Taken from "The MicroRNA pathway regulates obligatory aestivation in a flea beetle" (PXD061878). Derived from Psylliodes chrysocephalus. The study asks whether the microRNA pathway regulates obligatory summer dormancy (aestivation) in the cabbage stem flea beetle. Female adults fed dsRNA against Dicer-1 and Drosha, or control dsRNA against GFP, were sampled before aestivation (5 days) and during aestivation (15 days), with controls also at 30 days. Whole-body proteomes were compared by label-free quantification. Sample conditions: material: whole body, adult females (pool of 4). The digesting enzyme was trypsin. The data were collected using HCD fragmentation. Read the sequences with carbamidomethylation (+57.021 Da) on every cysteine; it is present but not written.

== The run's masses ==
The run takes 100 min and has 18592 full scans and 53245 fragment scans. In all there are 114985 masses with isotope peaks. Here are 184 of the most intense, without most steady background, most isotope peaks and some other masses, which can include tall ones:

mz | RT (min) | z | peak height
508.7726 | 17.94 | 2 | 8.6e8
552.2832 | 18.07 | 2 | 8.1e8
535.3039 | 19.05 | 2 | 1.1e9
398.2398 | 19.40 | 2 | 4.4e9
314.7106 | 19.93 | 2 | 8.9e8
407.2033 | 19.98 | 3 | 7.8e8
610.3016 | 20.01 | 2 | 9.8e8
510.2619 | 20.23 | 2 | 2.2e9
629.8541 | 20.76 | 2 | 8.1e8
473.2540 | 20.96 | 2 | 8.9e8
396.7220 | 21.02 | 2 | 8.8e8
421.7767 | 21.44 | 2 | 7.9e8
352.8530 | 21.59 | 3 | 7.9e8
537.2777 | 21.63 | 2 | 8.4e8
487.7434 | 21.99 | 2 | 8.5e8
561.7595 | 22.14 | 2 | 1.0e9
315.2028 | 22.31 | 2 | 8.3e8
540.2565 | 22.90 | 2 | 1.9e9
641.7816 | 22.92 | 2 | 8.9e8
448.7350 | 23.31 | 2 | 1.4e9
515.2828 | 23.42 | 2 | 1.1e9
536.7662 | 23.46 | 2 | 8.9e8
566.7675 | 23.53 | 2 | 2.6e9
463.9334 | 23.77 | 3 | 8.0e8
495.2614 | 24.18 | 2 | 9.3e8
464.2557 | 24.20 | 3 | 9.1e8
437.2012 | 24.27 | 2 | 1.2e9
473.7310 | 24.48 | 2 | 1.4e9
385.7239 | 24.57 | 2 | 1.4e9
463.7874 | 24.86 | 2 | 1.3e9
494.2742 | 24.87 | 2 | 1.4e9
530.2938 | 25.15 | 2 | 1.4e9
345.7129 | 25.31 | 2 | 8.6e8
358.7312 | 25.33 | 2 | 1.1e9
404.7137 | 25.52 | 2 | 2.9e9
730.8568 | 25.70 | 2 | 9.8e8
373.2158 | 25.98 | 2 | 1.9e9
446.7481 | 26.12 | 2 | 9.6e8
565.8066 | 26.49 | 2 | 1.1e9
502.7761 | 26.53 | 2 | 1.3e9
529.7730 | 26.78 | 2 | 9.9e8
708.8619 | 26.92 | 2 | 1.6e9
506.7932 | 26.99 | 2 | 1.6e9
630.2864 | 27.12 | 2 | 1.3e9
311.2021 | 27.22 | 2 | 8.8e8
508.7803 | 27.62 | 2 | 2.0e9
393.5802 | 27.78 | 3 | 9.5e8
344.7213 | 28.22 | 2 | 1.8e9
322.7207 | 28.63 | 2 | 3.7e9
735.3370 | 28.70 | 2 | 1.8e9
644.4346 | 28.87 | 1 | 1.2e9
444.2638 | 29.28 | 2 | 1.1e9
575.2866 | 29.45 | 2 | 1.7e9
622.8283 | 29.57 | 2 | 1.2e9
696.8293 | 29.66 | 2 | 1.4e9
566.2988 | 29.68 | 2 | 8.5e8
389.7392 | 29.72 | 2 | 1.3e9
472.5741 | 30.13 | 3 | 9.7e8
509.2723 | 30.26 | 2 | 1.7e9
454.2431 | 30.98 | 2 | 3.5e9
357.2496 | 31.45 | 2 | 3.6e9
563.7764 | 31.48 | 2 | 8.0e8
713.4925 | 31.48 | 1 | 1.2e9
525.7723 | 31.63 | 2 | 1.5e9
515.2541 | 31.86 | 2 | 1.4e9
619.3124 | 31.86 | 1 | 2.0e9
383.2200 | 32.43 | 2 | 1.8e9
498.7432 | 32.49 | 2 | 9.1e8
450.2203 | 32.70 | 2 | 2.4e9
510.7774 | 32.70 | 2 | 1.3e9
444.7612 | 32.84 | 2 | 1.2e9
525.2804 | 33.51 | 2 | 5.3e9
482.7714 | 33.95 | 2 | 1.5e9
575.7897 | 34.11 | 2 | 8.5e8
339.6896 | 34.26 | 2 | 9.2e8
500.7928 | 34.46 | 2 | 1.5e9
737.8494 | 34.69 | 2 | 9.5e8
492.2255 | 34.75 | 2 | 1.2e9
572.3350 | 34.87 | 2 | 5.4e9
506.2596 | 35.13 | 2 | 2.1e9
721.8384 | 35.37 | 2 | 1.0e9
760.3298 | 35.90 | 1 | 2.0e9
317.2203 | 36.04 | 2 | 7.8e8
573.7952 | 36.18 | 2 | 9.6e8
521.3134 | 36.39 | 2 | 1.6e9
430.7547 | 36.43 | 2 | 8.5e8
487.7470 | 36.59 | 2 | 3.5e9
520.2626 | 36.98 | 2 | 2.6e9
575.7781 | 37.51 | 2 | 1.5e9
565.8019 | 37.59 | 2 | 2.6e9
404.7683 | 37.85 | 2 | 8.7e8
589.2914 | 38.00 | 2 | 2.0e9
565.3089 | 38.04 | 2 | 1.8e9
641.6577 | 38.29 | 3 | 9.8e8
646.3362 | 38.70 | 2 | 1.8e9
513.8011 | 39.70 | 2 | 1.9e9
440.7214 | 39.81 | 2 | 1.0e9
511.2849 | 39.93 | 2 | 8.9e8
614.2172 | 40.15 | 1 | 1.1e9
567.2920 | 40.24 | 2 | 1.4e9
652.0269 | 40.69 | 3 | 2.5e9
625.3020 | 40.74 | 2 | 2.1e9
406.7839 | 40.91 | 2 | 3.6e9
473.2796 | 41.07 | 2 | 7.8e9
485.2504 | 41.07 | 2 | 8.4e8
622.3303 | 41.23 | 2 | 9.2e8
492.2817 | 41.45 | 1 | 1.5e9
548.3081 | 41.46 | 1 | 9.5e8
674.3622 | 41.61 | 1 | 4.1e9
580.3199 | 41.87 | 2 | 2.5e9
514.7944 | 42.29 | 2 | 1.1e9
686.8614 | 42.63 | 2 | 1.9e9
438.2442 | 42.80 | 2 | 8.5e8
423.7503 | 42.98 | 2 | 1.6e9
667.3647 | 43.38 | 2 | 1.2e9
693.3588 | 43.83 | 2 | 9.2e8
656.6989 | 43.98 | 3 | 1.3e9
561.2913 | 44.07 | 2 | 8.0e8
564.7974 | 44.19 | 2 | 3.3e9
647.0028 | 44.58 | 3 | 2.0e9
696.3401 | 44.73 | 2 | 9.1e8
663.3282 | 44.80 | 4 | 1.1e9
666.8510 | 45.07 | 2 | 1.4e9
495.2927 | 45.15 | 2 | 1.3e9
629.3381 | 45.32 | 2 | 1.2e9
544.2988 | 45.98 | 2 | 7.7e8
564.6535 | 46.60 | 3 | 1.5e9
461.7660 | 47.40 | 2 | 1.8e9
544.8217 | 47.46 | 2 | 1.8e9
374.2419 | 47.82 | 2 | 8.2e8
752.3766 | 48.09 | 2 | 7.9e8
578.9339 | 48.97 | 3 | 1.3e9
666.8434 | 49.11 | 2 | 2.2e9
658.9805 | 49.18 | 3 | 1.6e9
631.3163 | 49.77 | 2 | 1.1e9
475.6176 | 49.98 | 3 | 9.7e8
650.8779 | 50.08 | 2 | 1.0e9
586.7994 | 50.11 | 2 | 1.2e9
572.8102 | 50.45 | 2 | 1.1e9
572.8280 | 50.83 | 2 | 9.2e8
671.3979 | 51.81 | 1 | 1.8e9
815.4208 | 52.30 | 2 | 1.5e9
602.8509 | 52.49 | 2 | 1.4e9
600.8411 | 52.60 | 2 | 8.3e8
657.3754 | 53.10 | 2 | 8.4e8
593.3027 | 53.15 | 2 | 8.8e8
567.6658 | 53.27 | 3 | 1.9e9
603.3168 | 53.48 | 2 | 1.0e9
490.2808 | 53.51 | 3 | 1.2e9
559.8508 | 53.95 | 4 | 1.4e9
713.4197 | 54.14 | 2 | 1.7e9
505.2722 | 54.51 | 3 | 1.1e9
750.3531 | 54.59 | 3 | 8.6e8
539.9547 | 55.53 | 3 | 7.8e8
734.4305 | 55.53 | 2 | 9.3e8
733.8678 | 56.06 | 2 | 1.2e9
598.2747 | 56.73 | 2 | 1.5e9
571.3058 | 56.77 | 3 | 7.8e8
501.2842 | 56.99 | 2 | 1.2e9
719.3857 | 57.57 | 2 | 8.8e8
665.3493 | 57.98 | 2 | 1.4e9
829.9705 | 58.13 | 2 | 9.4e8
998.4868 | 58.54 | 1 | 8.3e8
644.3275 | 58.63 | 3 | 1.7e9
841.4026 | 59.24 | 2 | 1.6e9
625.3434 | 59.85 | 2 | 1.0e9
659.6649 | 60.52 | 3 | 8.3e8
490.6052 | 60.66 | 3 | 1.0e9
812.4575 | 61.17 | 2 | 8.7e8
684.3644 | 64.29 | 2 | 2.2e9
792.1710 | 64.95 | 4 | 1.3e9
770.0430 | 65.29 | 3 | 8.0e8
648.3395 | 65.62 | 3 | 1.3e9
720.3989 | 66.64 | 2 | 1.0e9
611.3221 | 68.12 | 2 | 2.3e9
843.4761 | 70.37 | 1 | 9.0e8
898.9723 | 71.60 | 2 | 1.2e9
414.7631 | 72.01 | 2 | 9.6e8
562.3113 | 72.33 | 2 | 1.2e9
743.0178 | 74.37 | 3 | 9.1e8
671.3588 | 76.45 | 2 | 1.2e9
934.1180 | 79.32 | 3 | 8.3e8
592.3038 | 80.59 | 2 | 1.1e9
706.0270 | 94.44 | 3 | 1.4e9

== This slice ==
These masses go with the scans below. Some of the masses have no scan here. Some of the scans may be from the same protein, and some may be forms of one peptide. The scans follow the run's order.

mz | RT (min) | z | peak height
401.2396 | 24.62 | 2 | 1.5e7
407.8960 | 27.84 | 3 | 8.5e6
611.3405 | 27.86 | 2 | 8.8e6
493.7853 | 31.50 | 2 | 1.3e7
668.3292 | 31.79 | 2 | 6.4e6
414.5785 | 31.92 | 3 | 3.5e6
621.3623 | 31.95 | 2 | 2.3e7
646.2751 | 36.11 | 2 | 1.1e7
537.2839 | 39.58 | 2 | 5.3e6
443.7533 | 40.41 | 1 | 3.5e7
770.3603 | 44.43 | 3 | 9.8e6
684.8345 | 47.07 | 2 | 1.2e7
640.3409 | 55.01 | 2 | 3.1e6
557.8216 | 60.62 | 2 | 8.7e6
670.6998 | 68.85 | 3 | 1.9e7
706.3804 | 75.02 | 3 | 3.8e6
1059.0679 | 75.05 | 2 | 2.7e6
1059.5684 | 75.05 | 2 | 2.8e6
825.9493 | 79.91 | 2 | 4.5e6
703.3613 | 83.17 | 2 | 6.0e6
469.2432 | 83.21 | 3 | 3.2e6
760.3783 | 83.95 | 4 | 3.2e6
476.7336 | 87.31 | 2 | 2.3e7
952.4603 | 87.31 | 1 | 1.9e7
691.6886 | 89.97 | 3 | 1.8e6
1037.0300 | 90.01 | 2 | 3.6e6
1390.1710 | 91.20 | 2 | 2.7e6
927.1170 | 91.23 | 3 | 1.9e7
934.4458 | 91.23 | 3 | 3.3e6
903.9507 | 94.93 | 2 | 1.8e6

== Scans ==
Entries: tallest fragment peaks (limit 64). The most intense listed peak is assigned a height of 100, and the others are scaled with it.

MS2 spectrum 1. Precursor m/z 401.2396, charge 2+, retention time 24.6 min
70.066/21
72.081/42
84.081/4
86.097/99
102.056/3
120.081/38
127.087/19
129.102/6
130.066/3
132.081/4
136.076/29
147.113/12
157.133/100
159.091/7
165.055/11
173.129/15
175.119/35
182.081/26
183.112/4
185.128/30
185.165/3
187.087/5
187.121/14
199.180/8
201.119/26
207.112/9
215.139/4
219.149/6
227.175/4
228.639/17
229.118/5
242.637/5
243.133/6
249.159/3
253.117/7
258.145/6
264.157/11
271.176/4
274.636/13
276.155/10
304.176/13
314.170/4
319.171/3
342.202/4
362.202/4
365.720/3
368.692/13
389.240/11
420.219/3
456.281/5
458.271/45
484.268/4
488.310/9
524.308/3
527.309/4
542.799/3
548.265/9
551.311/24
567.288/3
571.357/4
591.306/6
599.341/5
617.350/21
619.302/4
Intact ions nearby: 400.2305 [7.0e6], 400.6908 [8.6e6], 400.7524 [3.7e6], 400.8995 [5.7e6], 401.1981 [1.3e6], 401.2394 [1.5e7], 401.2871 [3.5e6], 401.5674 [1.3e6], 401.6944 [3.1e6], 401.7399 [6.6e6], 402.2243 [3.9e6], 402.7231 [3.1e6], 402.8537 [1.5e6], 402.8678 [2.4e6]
Marked peaks: 72.081 imm. V; 84.081 imm. K-NH3; 86.097 imm. L/I; 102.056 imm. E; 129.102 y1-H2O; 147.113 y1; 157.133 a2; 185.128 b2; 215.139 internal-LE-CO; 229.118 internal-EV; 243.133 internal-LE; 258.145 y2-H2O; 276.155 y2; 314.170 b3; 342.202 internal-LEV; 365.720 y6++; 389.240 y3; 488.310 y4; 599.341 y5-H2O; 617.350 y5
Best hit: ALEVLEK
Estimated confidence: 99%
From: Chaperonin (PSYICH_LOCUS12621, A0A9P0D070)

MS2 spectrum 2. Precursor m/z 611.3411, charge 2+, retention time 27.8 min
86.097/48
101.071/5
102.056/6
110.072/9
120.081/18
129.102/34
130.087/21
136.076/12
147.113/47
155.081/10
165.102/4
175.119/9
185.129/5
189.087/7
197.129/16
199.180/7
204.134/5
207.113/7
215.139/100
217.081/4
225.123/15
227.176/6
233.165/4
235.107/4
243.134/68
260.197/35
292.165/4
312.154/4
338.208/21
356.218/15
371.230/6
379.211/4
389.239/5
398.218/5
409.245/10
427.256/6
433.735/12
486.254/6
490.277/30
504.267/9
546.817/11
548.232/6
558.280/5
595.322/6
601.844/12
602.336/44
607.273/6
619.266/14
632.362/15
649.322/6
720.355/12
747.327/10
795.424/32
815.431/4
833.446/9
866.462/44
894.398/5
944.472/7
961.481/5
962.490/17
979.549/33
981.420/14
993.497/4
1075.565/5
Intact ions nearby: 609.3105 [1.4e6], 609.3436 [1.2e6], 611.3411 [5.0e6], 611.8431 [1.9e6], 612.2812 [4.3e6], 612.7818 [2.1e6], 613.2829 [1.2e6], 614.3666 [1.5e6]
Marked peaks: 86.097 imm. L/I; 102.056 a1; 129.102 y1-H2O; 130.087 y1-NH3; 136.076 imm. Y; 147.113 y1; 185.129 internal-LA; 199.180 internal-LL-CO; 207.113 internal-AY-CO; 215.139 a2; 225.123 b2-H2O; 227.176 internal-LL; 235.107 internal-AY; 243.134 b2; 260.197 y2; 292.165 internal-YK; 338.208 b3-H2O; 356.218 b3; 371.230 y3-H2O; 389.239 y3; 398.218 y6++; 409.245 b4-H2O; 427.256 b4; 433.735 y7++; 486.254 y4-H2O; 490.277 y8++; 504.267 y4; 546.817 y9++; 602.336 precursor-H2O++; 632.362 y5; 795.424 y6; 815.431 b7-H2O; 833.446 b7; 866.462 y7; 944.472 b8-H2O; 962.490 b8; 979.549 y8; 1075.565 b9
Best hit: ELLAYKDEIK
Estimated confidence: 99%
From: Chaperonin (PSYICH_LOCUS12621, A0A9P0D070)
Another precursor seems to contribute: ELSFQAEEDR [z=2] - 175.119 y1; 548.232 y4; 619.266 y5; 747.327 y6; 894.398 y7

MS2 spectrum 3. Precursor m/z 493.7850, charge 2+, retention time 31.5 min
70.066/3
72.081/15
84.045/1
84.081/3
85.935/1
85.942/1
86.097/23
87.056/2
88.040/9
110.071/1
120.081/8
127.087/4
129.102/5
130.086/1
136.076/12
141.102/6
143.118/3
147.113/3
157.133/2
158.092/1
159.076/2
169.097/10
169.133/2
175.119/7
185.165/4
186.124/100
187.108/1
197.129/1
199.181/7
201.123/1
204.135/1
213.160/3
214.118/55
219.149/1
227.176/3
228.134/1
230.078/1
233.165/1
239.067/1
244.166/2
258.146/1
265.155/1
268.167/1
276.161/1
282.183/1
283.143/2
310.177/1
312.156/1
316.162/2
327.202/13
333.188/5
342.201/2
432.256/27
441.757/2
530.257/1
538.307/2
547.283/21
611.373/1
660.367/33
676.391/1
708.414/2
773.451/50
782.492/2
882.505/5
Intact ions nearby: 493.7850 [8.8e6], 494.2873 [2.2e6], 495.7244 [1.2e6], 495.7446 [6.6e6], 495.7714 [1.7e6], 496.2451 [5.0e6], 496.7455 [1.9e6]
Marked peaks: 72.081 imm. V; 86.097 imm. L/I; 87.056 a1; 88.040 imm. D; 158.092 y1-NH3; 159.076 internal-GT; 175.119 y1; 185.165 internal-VI-CO; 186.124 a2; 199.181 internal-II-CO; 213.160 internal-VI; 214.118 b2; 227.176 internal-II; 258.146 internal-VGT; 310.177 b3-NH3; 316.162 y3-NH3; 327.202 b3; 333.188 y3; 342.201 internal-IID; 432.256 y4; 530.257 y5-NH3; 547.283 y5; 660.367 y6; 773.451 y7
Best hit: NVIIDVGTR
Estimated confidence: 99%
From: Prefoldin subunit 5 (PSYICH_LOCUS13999, A0A9P0D9X1)

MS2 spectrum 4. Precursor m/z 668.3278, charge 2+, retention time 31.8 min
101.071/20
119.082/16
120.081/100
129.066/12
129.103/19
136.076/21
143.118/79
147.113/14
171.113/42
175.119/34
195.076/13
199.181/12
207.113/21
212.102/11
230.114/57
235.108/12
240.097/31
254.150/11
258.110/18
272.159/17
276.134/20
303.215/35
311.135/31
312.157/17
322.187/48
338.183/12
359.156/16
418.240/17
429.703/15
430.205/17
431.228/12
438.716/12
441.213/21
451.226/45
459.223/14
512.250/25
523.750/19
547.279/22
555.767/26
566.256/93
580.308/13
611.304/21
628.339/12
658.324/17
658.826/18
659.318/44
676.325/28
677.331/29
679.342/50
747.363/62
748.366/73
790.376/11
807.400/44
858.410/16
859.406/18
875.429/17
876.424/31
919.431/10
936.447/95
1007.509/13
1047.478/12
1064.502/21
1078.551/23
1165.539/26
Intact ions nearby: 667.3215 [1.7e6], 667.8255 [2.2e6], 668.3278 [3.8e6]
Marked peaks: 101.071 imm. Q; 136.076 imm. Y; 175.119 y1; 230.114 a2; 240.097 b2-H2O; 258.110 b2; 311.135 b3-H2O; 338.183 y2; 580.308 y4; 659.318 precursor-H2O++; 1007.509 y8; 1078.551 y9
Best hit: EQAANEIELYR
Estimated confidence: 55%
From: V-type proton ATPase subunit G (PSYICH_LOCUS2718, A0A9P0G8X0), if the peptide is right

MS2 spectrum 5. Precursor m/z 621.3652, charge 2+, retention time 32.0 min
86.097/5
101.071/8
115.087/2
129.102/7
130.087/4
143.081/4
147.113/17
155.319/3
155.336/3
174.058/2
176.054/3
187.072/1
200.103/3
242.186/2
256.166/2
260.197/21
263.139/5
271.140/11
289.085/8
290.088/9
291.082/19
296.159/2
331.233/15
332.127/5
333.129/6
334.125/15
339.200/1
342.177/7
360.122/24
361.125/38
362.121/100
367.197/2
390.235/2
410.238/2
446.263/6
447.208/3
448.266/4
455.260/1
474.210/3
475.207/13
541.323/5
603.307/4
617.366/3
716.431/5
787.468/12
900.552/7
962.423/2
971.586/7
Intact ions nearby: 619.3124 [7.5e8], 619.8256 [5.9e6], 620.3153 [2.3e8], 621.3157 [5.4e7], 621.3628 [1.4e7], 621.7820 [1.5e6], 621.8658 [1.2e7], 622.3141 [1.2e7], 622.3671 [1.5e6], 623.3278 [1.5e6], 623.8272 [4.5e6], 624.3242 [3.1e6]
Marked peaks: 86.097 imm. L/I; 101.071 imm. Q; 115.087 a2; 129.102 y1-H2O; 130.087 y1-NH3; 143.081 b2; 147.113 y1; 256.166 internal-ALA; 271.140 b3; 342.177 b4; 390.235 y4; 455.260 b5; 541.323 y11-H2O++; 617.366 y6; 716.431 y7; 787.468 y8; 900.552 y9; 971.586 y10
Best hit: AAQALAVNITAAK
Estimated confidence: 99%
From: Chaperonin (PSYICH_LOCUS12621, A0A9P0D070)

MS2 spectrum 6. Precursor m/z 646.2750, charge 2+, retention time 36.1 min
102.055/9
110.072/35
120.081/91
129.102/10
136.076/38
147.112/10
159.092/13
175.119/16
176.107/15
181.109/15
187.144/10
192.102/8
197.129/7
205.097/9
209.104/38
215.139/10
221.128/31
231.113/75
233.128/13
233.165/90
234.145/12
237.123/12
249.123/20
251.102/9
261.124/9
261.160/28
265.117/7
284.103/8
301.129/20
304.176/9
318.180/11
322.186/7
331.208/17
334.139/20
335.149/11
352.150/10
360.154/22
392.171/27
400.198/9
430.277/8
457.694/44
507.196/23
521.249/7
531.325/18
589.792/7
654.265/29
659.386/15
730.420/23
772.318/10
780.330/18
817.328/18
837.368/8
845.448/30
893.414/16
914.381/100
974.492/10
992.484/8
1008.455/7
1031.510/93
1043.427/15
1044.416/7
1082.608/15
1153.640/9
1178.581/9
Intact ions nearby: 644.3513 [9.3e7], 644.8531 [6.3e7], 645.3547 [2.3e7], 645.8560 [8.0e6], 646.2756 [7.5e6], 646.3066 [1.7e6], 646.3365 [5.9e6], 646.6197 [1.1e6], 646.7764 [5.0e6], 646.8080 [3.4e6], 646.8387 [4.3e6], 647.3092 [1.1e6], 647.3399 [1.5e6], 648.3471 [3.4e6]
Marked peaks: 102.055 imm. E; 120.081 imm. F; 136.076 imm. Y; 175.119 y1; 221.128 a2; 231.113 b2-H2O; 233.128 internal-PY-CO; 249.123 b2; 261.124 internal-PY; 360.154 b3-H2O; 392.171 y3; 457.694 y7++; 507.196 y4; 654.265 y5; 817.328 y6; 914.381 y7; 1043.427 y8
Best hit: FTEPYFDCGR
Estimated confidence: 99%
From: GPR158/179 extracellular domain-containing protein (PSYICH_LOCUS106, A0A9P0CJJ7)
Another precursor seems to contribute: WNVISGSVDCR [z=2] - 301.129 b2; 335.149 y2; 400.198 b3; 780.330 y7; 893.414 y8; 992.484 y9

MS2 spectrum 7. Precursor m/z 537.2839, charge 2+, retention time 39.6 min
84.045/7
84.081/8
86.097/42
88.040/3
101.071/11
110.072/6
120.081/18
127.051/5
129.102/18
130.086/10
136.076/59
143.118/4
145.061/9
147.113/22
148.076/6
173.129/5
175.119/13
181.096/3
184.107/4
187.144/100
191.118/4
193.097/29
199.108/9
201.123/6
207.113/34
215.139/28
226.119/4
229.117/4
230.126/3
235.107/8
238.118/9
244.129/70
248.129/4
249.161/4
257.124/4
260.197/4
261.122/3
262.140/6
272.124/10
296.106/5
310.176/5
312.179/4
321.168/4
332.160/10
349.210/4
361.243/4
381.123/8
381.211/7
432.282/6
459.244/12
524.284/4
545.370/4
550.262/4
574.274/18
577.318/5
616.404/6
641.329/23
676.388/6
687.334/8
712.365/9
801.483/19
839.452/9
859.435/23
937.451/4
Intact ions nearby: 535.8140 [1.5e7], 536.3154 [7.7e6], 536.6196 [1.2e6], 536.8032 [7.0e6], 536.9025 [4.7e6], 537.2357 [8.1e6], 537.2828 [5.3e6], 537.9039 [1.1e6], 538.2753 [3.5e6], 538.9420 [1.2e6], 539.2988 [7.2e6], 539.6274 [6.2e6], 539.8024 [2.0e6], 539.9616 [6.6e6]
Marked peaks: 84.081 imm. K-NH3; 86.097 imm. L/I; 120.081 imm. F; 129.102 y1-H2O; 130.086 y1-NH3; 136.076 imm. Y; 147.113 y1; 187.144 a2; 207.113 internal-YA-CO; 215.139 b2; 235.107 internal-YA; 261.122 internal-PY; 310.176 y2; 321.168 y5++; 332.160 internal-APY; 381.211 y3; 641.329 y5; 712.365 y6; 859.435 y7
Best hit: TLFAPYAYK
Estimated confidence: 90%
From: a variant or close relative of GPR158/179 extracellular domain-containing protein (PSYICH_LOCUS106, A0A9P0CJJ7)

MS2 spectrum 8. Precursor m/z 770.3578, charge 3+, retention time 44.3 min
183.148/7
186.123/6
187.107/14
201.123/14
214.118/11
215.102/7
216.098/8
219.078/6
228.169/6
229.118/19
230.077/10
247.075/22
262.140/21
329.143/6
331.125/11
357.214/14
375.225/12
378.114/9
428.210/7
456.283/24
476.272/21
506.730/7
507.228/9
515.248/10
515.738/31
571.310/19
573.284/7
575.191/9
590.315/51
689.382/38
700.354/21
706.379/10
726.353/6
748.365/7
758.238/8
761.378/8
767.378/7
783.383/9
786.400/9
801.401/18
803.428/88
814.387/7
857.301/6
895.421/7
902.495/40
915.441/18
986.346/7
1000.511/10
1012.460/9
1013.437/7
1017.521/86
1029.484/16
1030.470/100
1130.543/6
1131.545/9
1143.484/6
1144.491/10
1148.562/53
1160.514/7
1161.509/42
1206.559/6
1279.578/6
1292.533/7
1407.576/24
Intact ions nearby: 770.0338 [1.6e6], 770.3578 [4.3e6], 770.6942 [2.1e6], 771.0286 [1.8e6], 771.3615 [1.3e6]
Marked peaks: none made
Best hit: no peptide assigned

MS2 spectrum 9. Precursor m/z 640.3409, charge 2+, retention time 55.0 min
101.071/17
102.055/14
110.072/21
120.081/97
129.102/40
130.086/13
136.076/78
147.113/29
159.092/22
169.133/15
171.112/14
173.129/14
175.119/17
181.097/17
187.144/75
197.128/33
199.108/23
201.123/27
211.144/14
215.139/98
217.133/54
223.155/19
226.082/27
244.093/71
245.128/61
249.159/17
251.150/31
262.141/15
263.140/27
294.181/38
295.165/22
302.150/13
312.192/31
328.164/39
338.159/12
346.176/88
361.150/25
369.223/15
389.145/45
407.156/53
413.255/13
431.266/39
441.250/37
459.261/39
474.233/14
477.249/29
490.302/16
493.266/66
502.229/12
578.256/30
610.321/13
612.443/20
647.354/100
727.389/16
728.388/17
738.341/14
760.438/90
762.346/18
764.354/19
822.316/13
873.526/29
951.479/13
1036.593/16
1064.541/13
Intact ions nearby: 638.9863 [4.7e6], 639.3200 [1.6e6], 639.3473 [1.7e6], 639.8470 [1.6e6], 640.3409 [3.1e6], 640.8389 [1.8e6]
Marked peaks: 102.055 a1; 129.102 y1-H2O; 130.086 y1-NH3; 136.076 imm. Y; 147.113 y1; 226.082 b2-H2O; 244.093 b2; 389.145 b3-H2O; 407.156 b3; 477.249 y4; 502.229 b4-H2O; 647.354 y6; 760.438 y7; 873.526 y8; 1036.593 y9
Best hit: ENYIIGLGCLK
Estimated confidence: 99%
From: CRAL-TRIO domain-containing protein (PSYICH_LOCUS12635, A0A9P0D7E9)

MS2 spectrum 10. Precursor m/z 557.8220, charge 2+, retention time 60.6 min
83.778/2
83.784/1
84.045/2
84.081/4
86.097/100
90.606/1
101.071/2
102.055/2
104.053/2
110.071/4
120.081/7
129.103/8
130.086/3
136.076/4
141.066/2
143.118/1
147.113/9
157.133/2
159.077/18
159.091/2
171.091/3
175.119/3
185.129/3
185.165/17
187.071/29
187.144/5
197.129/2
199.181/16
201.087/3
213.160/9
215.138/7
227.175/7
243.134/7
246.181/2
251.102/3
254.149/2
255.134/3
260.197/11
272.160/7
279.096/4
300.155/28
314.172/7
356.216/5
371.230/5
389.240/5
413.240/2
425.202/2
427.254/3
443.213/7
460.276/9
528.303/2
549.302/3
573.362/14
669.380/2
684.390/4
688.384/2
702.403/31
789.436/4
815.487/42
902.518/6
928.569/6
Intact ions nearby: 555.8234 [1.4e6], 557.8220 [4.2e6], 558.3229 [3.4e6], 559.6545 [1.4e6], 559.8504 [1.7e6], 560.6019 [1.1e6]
Marked peaks: 84.045 imm. E-H2O; 84.081 imm. K-NH3; 86.097 imm. L/I; 102.055 imm. E; 129.103 y1-H2O; 130.086 y1-NH3; 147.113 y1; 157.133 internal-AI-CO; 159.077 a2; 185.129 internal-AI; 187.071 b2; 199.181 internal-II-CO; 201.087 internal-AE; 215.138 internal-IE-CO; 227.175 internal-II; 243.134 internal-IE; 260.197 y2; 272.160 a3; 300.155 b3; 314.172 internal-EIA; 356.216 internal-IIE; 371.230 y3-H2O; 389.240 y3; 413.240 b4; 427.254 internal-AIIE; 443.213 internal-EIAE; 460.276 y4; 549.302 precursor-NH3++; 573.362 y5; 684.390 y6-H2O; 702.403 y6; 815.487 y7; 928.569 y8
Best hit: DAIIEIAELK
Estimated confidence: 99%
From: Prefoldin subunit 5 (PSYICH_LOCUS13999, A0A9P0D9X1)

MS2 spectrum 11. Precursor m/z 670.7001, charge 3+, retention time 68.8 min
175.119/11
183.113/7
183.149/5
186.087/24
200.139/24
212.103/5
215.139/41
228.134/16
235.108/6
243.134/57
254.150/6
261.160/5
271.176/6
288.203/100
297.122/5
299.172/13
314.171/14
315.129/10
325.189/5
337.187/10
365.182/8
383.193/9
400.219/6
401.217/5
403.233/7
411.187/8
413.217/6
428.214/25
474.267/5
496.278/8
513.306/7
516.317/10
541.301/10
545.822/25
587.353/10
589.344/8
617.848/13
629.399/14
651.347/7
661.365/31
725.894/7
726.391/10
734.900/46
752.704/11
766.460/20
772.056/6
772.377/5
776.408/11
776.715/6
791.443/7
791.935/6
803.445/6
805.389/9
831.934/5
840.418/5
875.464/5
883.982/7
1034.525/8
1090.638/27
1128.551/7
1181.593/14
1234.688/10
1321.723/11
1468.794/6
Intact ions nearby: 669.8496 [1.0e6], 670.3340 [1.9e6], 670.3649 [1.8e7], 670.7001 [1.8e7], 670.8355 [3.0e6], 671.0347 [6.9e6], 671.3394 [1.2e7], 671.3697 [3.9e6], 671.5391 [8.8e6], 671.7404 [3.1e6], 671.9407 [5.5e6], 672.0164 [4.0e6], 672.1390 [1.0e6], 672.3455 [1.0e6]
Marked peaks: 175.119 y1; 186.087 internal-AN; 200.139 internal-NI-CO; 212.103 internal-PN; 215.139 a2; 228.134 internal-NI; 235.108 internal-FS; 243.134 b2; 261.160 internal-IF; 271.176 y2-NH3; 288.203 y2; 297.122 internal-EAN-H2O; 299.172 internal-ANI; 314.171 b3; 315.129 internal-EAN; 325.189 internal-PNL; 400.219 a4; 403.233 y3; 411.187 b4-NH3; 428.214 b4; 513.306 a5; 516.317 y4; 541.301 b5; 545.822 y9++; 589.344 y10++; 617.848 y11++; 629.399 y5; 661.365 y12++; 725.894 y13-H2O++; 726.391 y13-NH3++; 734.900 y13++; 766.460 y6; 791.443 y14++; 875.464 y16-NH3++; 883.982 y16++; 1090.638 y9; 1234.688 y11; 1321.723 y12; 1468.794 y13
Best hit: LEANIFSGSPNLHLLDLR with an M+1 precursor
Estimated confidence: 99%
From: Uncharacterized protein (PSYICH_LOCUS6562, A0A9P0GDM4)

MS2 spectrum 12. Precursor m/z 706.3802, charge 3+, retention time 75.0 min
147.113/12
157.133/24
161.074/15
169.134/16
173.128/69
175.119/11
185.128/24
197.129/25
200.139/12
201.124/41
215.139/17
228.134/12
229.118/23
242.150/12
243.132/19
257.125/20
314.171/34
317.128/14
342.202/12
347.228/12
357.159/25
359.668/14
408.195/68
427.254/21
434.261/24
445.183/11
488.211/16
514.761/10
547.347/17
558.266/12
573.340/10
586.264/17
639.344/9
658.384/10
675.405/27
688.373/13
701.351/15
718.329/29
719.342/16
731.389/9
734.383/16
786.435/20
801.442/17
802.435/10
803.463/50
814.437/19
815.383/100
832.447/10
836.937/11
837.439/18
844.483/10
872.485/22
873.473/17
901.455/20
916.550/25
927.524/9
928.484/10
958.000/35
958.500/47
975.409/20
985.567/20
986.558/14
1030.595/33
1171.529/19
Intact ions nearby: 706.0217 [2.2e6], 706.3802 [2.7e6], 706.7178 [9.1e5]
Marked peaks: 147.113 y1; 161.074 a2; 317.128 b3; 347.228 y3; 434.261 y4; 445.183 b4; 547.347 y5; 558.266 b5; 658.384 y6-NH3; 675.405 y6; 786.435 y7-NH3; 803.463 y7; 916.550 y8; 1030.595 y9
Best hit: GMQQIDLTSLNIQQLSSLK
Estimated confidence: 99%
From: Prefoldin subunit 5 (PSYICH_LOCUS13999, A0A9P0D9X1)
Another precursor seems to contribute: VELFETIIPVCPPACGSAR [z=3] - 175.119 y1; 229.118 b2; 342.202 b3; 718.329 y7; 815.383 y8; 832.447 b7; 975.409 y9; 1171.529 y11

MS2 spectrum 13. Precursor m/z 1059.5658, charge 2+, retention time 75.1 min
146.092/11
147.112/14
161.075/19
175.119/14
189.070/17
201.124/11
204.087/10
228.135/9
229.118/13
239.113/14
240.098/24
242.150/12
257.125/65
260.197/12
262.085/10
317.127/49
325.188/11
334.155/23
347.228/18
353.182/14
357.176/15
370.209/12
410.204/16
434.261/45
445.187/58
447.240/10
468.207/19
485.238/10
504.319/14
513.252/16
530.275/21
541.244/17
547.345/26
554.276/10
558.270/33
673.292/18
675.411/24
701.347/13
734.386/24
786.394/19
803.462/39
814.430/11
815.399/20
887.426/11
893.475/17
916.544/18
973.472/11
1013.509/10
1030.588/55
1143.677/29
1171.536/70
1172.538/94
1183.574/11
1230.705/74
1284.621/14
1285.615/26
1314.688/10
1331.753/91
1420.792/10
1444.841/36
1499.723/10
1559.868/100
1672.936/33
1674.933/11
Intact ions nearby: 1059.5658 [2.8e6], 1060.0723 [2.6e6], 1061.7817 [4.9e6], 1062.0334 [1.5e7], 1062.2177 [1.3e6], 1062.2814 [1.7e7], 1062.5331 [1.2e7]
Marked peaks: 147.112 y1; 161.075 a2; 189.070 b2; 201.124 internal-SL; 228.135 internal-LN; 229.118 internal-ID; 242.150 internal-QI; 257.125 internal-QQ; 260.197 y2; 317.127 b3; 347.228 y3; 357.176 internal-QID; 370.209 internal-QQI; 434.261 y4; 445.187 b4; 485.238 internal-QQID; 530.275 a5; 541.244 b5-NH3; 547.345 y5; 558.270 b5; 673.292 b6; 675.411 y6; 803.462 y7; 887.426 b8; 916.544 y8; 1030.588 y9; 1143.677 y10; 1183.574 b11-H2O; 1230.705 y11; 1314.688 b12; 1331.753 y12; 1444.841 y13; 1559.868 y14; 1672.936 y15
Best hit: GMQQIDLTSLNIQQLSSLK with an M+1 precursor
Estimated confidence: 99%
From: Prefoldin subunit 5 (PSYICH_LOCUS13999, A0A9P0D9X1)

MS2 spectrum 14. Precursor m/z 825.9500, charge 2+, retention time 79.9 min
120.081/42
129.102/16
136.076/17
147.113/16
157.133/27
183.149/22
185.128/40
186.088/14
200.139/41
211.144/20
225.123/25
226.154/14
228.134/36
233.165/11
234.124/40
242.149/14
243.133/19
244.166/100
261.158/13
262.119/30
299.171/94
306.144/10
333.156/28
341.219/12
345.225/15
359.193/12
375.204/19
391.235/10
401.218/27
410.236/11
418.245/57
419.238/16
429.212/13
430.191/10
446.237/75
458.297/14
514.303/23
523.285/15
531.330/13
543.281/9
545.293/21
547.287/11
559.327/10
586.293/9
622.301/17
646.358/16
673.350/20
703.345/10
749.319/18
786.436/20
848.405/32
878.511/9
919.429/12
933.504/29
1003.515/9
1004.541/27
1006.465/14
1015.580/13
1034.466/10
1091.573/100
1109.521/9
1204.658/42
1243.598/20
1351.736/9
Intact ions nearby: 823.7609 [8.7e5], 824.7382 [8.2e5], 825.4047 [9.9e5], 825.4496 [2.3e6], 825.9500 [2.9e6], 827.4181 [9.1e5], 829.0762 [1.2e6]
Marked peaks: 120.081 imm. F; 129.102 y1-H2O; 147.113 y1; 157.133 a2; 185.128 b2; 186.088 internal-AN; 200.139 internal-QV-CO; 226.154 y2-H2O; 228.134 internal-QV; 233.165 internal-FI-CO; 234.124 internal-NF-CO; 242.149 internal-LQ; 244.166 y2; 261.158 internal-FI; 262.119 internal-NF; 299.171 b3; 306.144 internal-SAF; 333.156 internal-ANF; 341.219 internal-LQV; 359.193 y3; 375.204 internal-NFI; 418.245 a4; 429.212 b4-NH3; 430.191 internal-QVSD; 446.237 b4; 531.330 a5; 545.293 y5; 559.327 b5; 646.358 b6; 673.350 y6; 786.436 y7; 933.504 y8; 1004.541 y9; 1091.573 y10; 1351.736 y12
Best hit: LANFISAFLQVSDPK with an M+1 precursor
Estimated confidence: 99%
From: GPR158/179 extracellular domain-containing protein (PSYICH_LOCUS106, A0A9P0CJJ7)

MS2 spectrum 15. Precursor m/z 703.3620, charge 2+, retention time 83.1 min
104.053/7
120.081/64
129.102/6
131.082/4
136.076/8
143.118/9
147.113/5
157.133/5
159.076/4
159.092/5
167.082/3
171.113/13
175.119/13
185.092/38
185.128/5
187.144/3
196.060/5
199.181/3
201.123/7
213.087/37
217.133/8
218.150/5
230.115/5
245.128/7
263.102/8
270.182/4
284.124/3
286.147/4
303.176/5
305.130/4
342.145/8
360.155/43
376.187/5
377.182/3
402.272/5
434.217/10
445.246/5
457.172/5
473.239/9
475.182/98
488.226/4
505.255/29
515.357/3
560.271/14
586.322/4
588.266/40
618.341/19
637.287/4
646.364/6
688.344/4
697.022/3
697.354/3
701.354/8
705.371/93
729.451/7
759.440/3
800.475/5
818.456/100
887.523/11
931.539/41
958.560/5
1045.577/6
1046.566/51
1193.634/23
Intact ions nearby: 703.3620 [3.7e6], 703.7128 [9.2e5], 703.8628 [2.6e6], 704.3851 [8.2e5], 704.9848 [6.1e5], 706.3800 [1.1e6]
Marked peaks: 104.053 imm. M; 120.081 imm. F; 157.133 internal-IA-CO; 175.119 y1; 185.092 a2; 185.128 internal-IA; 201.123 internal-IS; 213.087 b2; 217.133 internal-PF-CO; 245.128 internal-PF; 263.102 internal-FD; 303.176 y2; 342.145 b3-H2O; 360.155 b3; 376.187 internal-FDI; 434.217 y3; 457.172 b4-H2O; 473.239 internal-PFDI; 475.182 b4; 488.226 y4-NH3; 505.255 y4; 560.271 a5; 586.322 internal-PFDII; 588.266 b5; 618.341 y5; 688.344 y6-NH3; 701.354 b6; 705.371 y6; 818.456 y7; 931.539 y8; 1046.566 y9; 1193.634 y10
Best hit: DPFDIISIAMQR
Estimated confidence: 99%
From: a variant or close relative of GPR158/179 extracellular domain-containing protein (PSYICH_LOCUS106, A0A9P0CJJ7)
Another precursor seems to contribute: AVVTQFISSMSASADVLALAK [z=3] - 147.113 y1; 171.113 b2; 218.150 y2; 270.182 b3; 402.272 y4; 515.357 y5; 729.451 y7; 759.440 b7; 887.523 y9; 958.560 y10

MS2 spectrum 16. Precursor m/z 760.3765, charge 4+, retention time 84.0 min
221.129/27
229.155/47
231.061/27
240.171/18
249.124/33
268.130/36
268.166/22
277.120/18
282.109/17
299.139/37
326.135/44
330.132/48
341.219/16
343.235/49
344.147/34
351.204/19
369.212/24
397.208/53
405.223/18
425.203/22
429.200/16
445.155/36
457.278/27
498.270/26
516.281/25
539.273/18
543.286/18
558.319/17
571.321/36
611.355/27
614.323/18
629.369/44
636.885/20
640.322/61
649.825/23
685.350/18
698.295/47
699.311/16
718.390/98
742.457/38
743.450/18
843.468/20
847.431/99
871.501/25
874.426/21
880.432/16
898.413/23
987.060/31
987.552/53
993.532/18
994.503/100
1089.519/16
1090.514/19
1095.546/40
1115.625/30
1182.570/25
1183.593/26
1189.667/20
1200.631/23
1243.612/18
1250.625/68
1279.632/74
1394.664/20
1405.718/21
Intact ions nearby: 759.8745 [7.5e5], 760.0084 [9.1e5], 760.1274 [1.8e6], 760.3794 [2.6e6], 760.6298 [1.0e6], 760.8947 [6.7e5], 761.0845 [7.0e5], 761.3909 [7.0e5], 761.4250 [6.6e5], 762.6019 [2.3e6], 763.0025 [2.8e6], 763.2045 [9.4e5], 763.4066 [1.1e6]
Marked peaks: 221.129 internal-TF-CO; 229.155 y2-NH3; 231.061 internal-DD; 240.171 a3; 249.124 internal-TF; 268.166 b3; 277.120 internal-FE; 330.132 internal-DDV; 341.219 a4; 343.235 y3; 344.147 internal-IDD; 351.204 b4-H2O; 369.212 b4; 445.155 internal-DDVD; 457.278 y4; 498.270 b5-H2O; 516.281 b5; 539.273 y9-H2O++; 571.321 y5; 611.355 b6-H2O; 629.369 b6; 640.322 y11++; 718.390 y6; 742.457 b7; 847.431 y7; 871.501 b8; 994.503 y8; 1095.546 y9; 1182.570 y10; 1183.593 b11-NH3; 1200.631 b11; 1279.632 y11; 1394.664 y12
Best hit: GPITFLLESNQIDDVDPSTFEFNNPVK with an M+2 precursor
Estimated confidence: 98%
From: Uncharacterized protein (PSYICH_LOCUS6562, A0A9P0GDM4)

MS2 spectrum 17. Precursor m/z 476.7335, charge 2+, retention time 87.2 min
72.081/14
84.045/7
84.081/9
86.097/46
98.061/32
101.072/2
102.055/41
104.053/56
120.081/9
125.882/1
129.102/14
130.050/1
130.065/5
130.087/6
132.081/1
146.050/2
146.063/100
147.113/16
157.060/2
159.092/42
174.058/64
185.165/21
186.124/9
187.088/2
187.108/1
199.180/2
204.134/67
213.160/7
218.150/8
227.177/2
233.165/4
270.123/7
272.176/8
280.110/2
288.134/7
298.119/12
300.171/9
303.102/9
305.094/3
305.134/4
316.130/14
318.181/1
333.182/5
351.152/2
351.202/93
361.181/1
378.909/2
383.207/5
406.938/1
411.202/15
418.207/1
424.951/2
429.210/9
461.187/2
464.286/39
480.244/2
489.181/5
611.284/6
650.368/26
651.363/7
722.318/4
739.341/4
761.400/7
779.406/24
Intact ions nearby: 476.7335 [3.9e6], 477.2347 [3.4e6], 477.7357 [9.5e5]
Marked peaks: 84.045 imm. E-H2O; 84.081 imm. K-NH3; 86.097 imm. L/I; 102.055 imm. E; 104.053 imm. M; 120.081 imm. F; 129.102 y1-H2O; 130.087 y1-NH3; 146.063 a1; 147.113 y1; 159.092 imm. W; 174.058 b1; 186.124 y2-H2O; 187.108 y2-NH3; 204.134 y2; 272.176 internal-WL-CO; 288.134 internal-EW-CO; 298.119 internal-EW-H2O; 300.171 internal-WL; 303.102 b2; 316.130 internal-EW; 318.181 internal-LFG; 351.202 y3; 411.202 internal-EWL-H2O; 429.210 internal-EWL; 461.187 a3; 464.286 y4; 489.181 b3; 650.368 y5; 761.400 y6-H2O; 779.406 y6
Best hit: [Acetyl]-MEWLFGK
Estimated confidence: 99%
From: Charged multivesicular body protein 2a (PSYICH_LOCUS4798, A0A9P0CTJ6)

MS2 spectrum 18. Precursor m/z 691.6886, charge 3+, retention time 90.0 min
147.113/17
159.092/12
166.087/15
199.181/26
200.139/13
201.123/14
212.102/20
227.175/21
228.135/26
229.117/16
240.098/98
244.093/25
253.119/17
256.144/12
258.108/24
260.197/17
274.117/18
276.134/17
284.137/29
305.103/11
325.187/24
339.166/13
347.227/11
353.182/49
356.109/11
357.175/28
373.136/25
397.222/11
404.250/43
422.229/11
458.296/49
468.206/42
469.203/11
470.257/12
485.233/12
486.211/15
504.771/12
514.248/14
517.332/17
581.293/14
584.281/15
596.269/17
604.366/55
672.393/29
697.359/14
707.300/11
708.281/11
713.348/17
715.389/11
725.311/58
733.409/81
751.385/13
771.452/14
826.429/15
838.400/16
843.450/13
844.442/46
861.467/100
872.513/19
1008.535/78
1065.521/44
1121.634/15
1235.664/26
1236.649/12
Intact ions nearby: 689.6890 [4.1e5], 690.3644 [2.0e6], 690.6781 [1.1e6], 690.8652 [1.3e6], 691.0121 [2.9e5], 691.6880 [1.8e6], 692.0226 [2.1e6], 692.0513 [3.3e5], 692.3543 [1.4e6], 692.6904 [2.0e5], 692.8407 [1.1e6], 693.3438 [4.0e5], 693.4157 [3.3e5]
Marked peaks: 147.113 y1; 200.139 internal-LN-CO; 201.123 internal-SL; 212.102 a2; 228.135 internal-LN; 229.117 internal-LD; 240.098 b2; 244.093 internal-DQ; 258.108 internal-QE; 260.197 y2; 276.134 internal-FQ; 325.187 a3; 347.227 y3; 353.182 b3; 357.175 internal-QLD; 373.136 internal-DQE; 404.250 y4; 422.229 y8-H2O++; 468.206 b4; 470.257 internal-ELNL; 485.233 internal-QLDQ; 504.771 y9++; 517.332 y5; 596.269 b5; 604.366 y6; 707.300 b6-H2O; 708.281 b6-NH3; 725.311 b6; 733.409 y7; 838.400 b7; 843.450 y8-H2O; 844.442 y8-NH3; 861.467 y8; 1008.535 y9; 1065.521 b9; 1235.664 y11
Best hit: [Gln->pyro-Glu]-QQLDQELNLFQESLGSLK
Estimated confidence: 99%
From: Prefoldin subunit 5 (PSYICH_LOCUS13999, A0A9P0D9X1)

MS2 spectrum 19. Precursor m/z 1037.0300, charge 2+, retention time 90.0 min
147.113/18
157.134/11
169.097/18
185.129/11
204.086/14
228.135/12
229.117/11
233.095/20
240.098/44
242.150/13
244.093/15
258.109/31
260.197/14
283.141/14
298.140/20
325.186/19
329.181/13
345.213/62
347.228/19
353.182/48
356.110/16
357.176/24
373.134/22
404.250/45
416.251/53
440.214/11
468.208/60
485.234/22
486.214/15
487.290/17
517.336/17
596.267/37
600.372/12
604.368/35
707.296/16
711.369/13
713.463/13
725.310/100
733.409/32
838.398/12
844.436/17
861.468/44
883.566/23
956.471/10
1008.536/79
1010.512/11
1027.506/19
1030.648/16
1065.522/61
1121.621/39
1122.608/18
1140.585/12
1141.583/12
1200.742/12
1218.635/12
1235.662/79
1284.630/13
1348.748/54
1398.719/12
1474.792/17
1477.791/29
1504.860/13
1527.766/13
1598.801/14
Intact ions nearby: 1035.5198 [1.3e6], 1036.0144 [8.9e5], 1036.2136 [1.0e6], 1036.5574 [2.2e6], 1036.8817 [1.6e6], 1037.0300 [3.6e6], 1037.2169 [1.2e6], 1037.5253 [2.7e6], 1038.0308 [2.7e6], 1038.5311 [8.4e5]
The same neutral mass as scan 18, in a different charge state and at about the same time. Recurring here: that scan's y3, y4, y5, y6, y7, y8, y9 and y11.
Marked peaks: 147.113 y1; 228.135 internal-LN; 229.117 internal-LD; 240.098 b2; 242.150 internal-QL; 244.093 internal-DQ; 258.109 internal-QE; 260.197 y2; 325.186 a3; 347.228 y3; 353.182 b3; 357.176 internal-QLD; 373.134 internal-DQE; 404.250 y4; 440.214 a4; 468.208 b4; 485.234 internal-QLDQ; 517.336 y5; 596.267 b5; 604.368 y6; 707.296 b6-H2O; 725.310 b6; 733.409 y7; 838.398 b7; 844.436 y8-NH3; 861.468 y8; 1008.536 y9; 1065.522 b9; 1121.621 y10; 1218.635 y11-NH3; 1235.662 y11; 1348.748 y12; 1477.791 y13
Best hit: [Gln->pyro-Glu]-QQLDQELNLFQESLGSLK
Estimated confidence: 99%
From: Prefoldin subunit 5 (PSYICH_LOCUS13999, A0A9P0D9X1)

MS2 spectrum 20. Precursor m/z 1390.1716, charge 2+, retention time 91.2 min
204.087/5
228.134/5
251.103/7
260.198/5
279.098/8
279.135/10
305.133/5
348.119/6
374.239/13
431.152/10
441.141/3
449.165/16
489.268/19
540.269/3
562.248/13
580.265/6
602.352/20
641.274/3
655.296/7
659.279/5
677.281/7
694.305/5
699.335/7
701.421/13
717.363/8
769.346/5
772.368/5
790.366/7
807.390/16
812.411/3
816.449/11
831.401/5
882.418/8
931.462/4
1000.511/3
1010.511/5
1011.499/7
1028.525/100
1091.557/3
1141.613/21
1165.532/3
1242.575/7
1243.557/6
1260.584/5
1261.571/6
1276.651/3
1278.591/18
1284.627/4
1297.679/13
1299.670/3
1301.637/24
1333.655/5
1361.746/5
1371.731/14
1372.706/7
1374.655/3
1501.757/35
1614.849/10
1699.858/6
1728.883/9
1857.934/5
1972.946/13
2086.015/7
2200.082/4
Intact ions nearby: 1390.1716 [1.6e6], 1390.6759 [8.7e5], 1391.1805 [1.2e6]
Marked peaks: 228.134 internal-LN; 251.103 a2; 260.198 y2; 279.098 b2; 348.119 b3-H2O; 374.239 y3; 449.165 b4-H2O; 489.268 y4; 540.269 internal-PDDVL; 562.248 b5-H2O; 580.265 b5; 602.352 y5; 655.296 internal-PDDVLD; 677.281 b6-NH3; 694.305 b6; 701.421 y6; 790.366 b7-NH3; 807.390 b7; 816.449 y7; 931.462 y8; 1010.511 y9-H2O; 1011.499 y9-NH3; 1028.525 y9; 1141.613 y10; 1260.584 b11-H2O; 1261.571 b11-NH3; 1278.591 b11; 1284.627 y11-NH3; 1301.637 y11; 1374.655 b12-NH3; 1501.757 y13; 1614.849 y14; 1728.883 y15; 1857.934 y16; 1972.946 y17; 2086.015 y18; 2200.082 y19
Best hit: DYSTLNLDENLLSCLPDDVLDNIK
Estimated confidence: 99%
From: Uncharacterized protein (PSYICH_LOCUS6562, A0A9P0GDM4)

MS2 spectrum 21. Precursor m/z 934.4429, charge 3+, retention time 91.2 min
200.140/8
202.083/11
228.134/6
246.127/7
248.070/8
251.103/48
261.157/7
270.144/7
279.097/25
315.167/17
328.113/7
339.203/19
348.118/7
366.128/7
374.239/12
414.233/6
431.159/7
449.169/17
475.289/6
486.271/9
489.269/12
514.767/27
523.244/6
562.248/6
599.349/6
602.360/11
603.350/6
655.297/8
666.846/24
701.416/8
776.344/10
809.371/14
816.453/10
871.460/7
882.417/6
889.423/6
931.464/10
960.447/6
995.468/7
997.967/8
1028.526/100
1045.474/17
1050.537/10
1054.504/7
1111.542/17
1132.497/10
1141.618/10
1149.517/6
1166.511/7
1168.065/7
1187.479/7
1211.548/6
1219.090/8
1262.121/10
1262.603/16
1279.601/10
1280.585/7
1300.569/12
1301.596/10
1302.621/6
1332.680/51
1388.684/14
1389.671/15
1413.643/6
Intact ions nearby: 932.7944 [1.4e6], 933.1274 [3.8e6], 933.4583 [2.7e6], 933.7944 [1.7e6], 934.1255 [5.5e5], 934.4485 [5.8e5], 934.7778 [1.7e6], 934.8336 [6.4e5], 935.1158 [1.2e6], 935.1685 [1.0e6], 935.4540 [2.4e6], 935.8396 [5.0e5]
Against scan 20, the neutral mass is about 21.98 Da heavier. Recurring here: that scan's y3, y4, y5, y6, y7, y8, y9 and y10. Moved by the same mass: that scan's b11 to 1300.569.
Marked peaks: 200.140 internal-LN-CO; 228.134 internal-LN; 248.070 internal-SC; 251.103 a2; 279.097 b2; 328.113 internal-PDD; 348.118 b3-H2O; 366.128 b3; 374.239 y3; 449.169 b4-H2O; 489.269 y4; 514.767 y9++; 562.248 b5-H2O; 602.360 y5; 655.297 internal-PDDVLD; 701.416 y6; 816.453 y7; 931.464 y8; 997.967 y17++; 1028.526 y9; 1054.504 y18++; 1111.542 y19++; 1141.618 y10; 1168.065 y20++; 1187.479 b10; 1262.121 y22++; 1300.569 b11; 1388.684 y12; 1413.643 b12
Best hit: DYSTLNLDENLLSCLPDDVLDNIK and a sodium ion in place of a proton (+21.982 Da), position not fixed by the fragments
Estimated confidence: 90%
From: Uncharacterized protein (PSYICH_LOCUS6562, A0A9P0GDM4)

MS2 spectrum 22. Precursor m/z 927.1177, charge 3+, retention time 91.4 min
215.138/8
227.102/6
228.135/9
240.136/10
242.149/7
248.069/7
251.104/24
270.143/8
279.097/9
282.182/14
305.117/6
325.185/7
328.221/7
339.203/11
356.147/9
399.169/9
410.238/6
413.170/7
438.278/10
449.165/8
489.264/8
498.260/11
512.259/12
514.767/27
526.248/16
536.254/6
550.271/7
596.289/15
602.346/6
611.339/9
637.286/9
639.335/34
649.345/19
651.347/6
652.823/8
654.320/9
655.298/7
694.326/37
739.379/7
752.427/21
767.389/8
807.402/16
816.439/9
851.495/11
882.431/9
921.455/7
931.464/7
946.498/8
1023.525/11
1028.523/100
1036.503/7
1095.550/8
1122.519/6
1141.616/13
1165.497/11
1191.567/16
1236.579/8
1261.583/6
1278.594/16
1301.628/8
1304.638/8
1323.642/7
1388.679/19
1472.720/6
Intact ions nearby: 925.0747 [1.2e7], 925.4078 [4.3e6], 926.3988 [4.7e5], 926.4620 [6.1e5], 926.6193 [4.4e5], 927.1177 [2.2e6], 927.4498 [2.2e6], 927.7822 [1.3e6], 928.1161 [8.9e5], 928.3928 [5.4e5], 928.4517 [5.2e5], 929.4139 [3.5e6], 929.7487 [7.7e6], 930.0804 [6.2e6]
The same neutral mass as scan 20, in a different charge state and at about the same time. Recurring here: that scan's b11, y4, y5, y7, y8, y9, y10 and y11.
Marked peaks: 251.104 a2; 279.097 b2; 449.165 b4-H2O; 489.264 y4; 514.767 y9++; 602.346 y5; 807.402 b7; 816.439 y7; 921.455 precursor-NH3+++; 931.464 y8; 1028.523 y9; 1141.616 y10; 1165.497 b10; 1261.583 b11-NH3; 1278.594 b11; 1301.628 y11; 1323.642 y23-H2O++; 1388.679 y12
Best hit: DYSTLNLDENLLSCLPDDVLDNIK
Estimated confidence: 99%
From: Uncharacterized protein (PSYICH_LOCUS6562, A0A9P0GDM4)

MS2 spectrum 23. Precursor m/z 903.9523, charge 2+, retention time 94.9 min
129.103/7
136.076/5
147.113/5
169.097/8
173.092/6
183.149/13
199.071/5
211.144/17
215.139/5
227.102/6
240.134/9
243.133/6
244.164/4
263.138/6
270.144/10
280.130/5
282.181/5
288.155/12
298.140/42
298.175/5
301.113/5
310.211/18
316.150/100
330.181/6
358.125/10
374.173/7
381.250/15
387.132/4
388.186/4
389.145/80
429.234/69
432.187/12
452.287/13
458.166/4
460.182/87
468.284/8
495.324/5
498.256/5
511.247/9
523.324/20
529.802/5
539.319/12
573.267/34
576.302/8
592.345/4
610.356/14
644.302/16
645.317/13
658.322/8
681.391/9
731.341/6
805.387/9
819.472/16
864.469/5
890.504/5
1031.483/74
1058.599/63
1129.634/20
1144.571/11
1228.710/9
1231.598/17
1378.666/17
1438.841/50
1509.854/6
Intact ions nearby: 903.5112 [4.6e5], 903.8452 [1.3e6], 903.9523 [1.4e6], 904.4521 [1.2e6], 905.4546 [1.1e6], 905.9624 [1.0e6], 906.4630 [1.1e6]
Marked peaks: 129.103 y1-H2O; 136.076 imm. Y; 147.113 y1; 199.071 b2-H2O; 288.155 a3; 298.140 b3-H2O; 298.175 internal-SLP; 316.150 b3; 374.173 internal-PEF; 429.234 b4; 511.247 y4; 576.302 b5; 645.317 b6-H2O; 658.322 y5; 805.387 y6; 1031.483 y8; 1144.571 y9; 1231.598 y10; 1378.666 y11
Best hit: [Acetyl]-SSVLFSLPEFFNSYK
Estimated confidence: 99%
From: Peroxisomal membrane protein PEX16 (PSYICH_LOCUS7549, A0A9P0CV84)

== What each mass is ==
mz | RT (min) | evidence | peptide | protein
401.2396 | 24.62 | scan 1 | ALEVLEK | Chaperonin (A0A9P0D070)
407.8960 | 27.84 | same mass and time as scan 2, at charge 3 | ELLAYKDEIK | Chaperonin (A0A9P0D070)
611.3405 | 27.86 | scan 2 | ELLAYKDEIK | Chaperonin (A0A9P0D070)
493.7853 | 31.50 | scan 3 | NVIIDVGTR | Prefoldin subunit 5 (A0A9P0D9X1)
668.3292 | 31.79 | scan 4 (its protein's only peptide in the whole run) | EQAANEIELYR (uncertain) | V-type proton ATPase subunit G (A0A9P0G8X0), if the peptide is right (rests on one peptide)
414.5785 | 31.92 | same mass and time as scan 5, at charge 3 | AAQALAVNITAAK | Chaperonin (A0A9P0D070)
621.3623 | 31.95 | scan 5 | AAQALAVNITAAK | Chaperonin (A0A9P0D070)
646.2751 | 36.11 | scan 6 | FTEPYFDCGR | GPR158/179 extracellular domain-containing protein (A0A9P0CJJ7)
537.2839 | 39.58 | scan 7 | TLFAPYAYK | a variant or close relative of GPR158/179 extracellular domain-containing protein (A0A9P0CJJ7)
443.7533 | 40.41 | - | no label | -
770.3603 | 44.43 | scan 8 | no label | -
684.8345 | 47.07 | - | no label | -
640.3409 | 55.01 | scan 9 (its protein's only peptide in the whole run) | ENYIIGLGCLK | CRAL-TRIO domain-containing protein (A0A9P0D7E9) (rests on one peptide)
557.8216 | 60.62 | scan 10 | DAIIEIAELK | Prefoldin subunit 5 (A0A9P0D9X1)
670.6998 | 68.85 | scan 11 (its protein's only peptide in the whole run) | LEANIFSGSPNLHLLDLR with an M+1 precursor | Uncharacterized protein (A0A9P0GDM4) (rests on one peptide)
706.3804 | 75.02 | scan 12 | GMQQIDLTSLNIQQLSSLK | Prefoldin subunit 5 (A0A9P0D9X1)
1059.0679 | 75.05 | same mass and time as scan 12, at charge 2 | GMQQIDLTSLNIQQLSSLK | Prefoldin subunit 5 (A0A9P0D9X1)
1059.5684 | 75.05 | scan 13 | GMQQIDLTSLNIQQLSSLK with an M+1 precursor | Prefoldin subunit 5 (A0A9P0D9X1)
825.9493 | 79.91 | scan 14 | LANFISAFLQVSDPK with an M+1 precursor | GPR158/179 extracellular domain-containing protein (A0A9P0CJJ7)
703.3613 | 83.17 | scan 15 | DPFDIISIAMQR | a variant or close relative of GPR158/179 extracellular domain-containing protein (A0A9P0CJJ7)
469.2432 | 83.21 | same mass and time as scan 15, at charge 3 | DPFDIISIAMQR | a variant or close relative of GPR158/179 extracellular domain-containing protein (A0A9P0CJJ7)
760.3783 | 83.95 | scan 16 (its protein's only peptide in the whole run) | GPITFLLESNQIDDVDPSTFEFNNPVK with an M+2 precursor | Uncharacterized protein (A0A9P0GDM4) (rests on one peptide)
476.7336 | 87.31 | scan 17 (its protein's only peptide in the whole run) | [Acetyl]-MEWLFGK | Charged multivesicular body protein 2a (A0A9P0CTJ6) (rests on one peptide)
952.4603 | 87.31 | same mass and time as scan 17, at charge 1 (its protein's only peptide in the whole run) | [Acetyl]-MEWLFGK | Charged multivesicular body protein 2a (A0A9P0CTJ6) (rests on one peptide)
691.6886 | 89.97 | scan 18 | [Gln->pyro-Glu]-QQLDQELNLFQESLGSLK | Prefoldin subunit 5 (A0A9P0D9X1)
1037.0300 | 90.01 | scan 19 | [Gln->pyro-Glu]-QQLDQELNLFQESLGSLK | Prefoldin subunit 5 (A0A9P0D9X1)
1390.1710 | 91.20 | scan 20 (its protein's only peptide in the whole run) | DYSTLNLDENLLSCLPDDVLDNIK | Uncharacterized protein (A0A9P0GDM4) (rests on one peptide)
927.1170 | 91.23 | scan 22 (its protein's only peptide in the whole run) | DYSTLNLDENLLSCLPDDVLDNIK | Uncharacterized protein (A0A9P0GDM4) (rests on one peptide)
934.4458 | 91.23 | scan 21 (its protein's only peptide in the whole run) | DYSTLNLDENLLSCLPDDVLDNIK + a sodium ion in place of a proton (+21.982 Da) (site open) | Uncharacterized protein (A0A9P0GDM4) (rests on one peptide)
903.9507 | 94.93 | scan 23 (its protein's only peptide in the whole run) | [Acetyl]-SSVLFSLPEFFNSYK | Peroxisomal membrane protein PEX16 (A0A9P0CV84) (rests on one peptide)

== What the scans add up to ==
- Scans 1, 2 and 5: 3 peptides of Chaperonin (PSYICH_LOCUS12621, A0A9P0D070). These scans cover residues 15-27, 129-135 and 420-429 of its 530 residues.
- Scans 3, 10, 12, 13, 18 and 19: 4 peptides of Prefoldin subunit 5 (PSYICH_LOCUS13999, A0A9P0D9X1). These scans cover residues 11-47, 91-99 and 139-148 of its 161 residues.
- Scans 6, 7, 14 and 15: 4 peptides of GPR158/179 extracellular domain-containing protein (PSYICH_LOCUS106, A0A9P0CJJ7) or of its close relatives.
- Scans 11, 16, 20, 21 and 22: 3 peptides of Uncharacterized protein (PSYICH_LOCUS6562, A0A9P0GDM4). These scans cover residues 167-184, 205-231 and 251-274 of its 325 residues.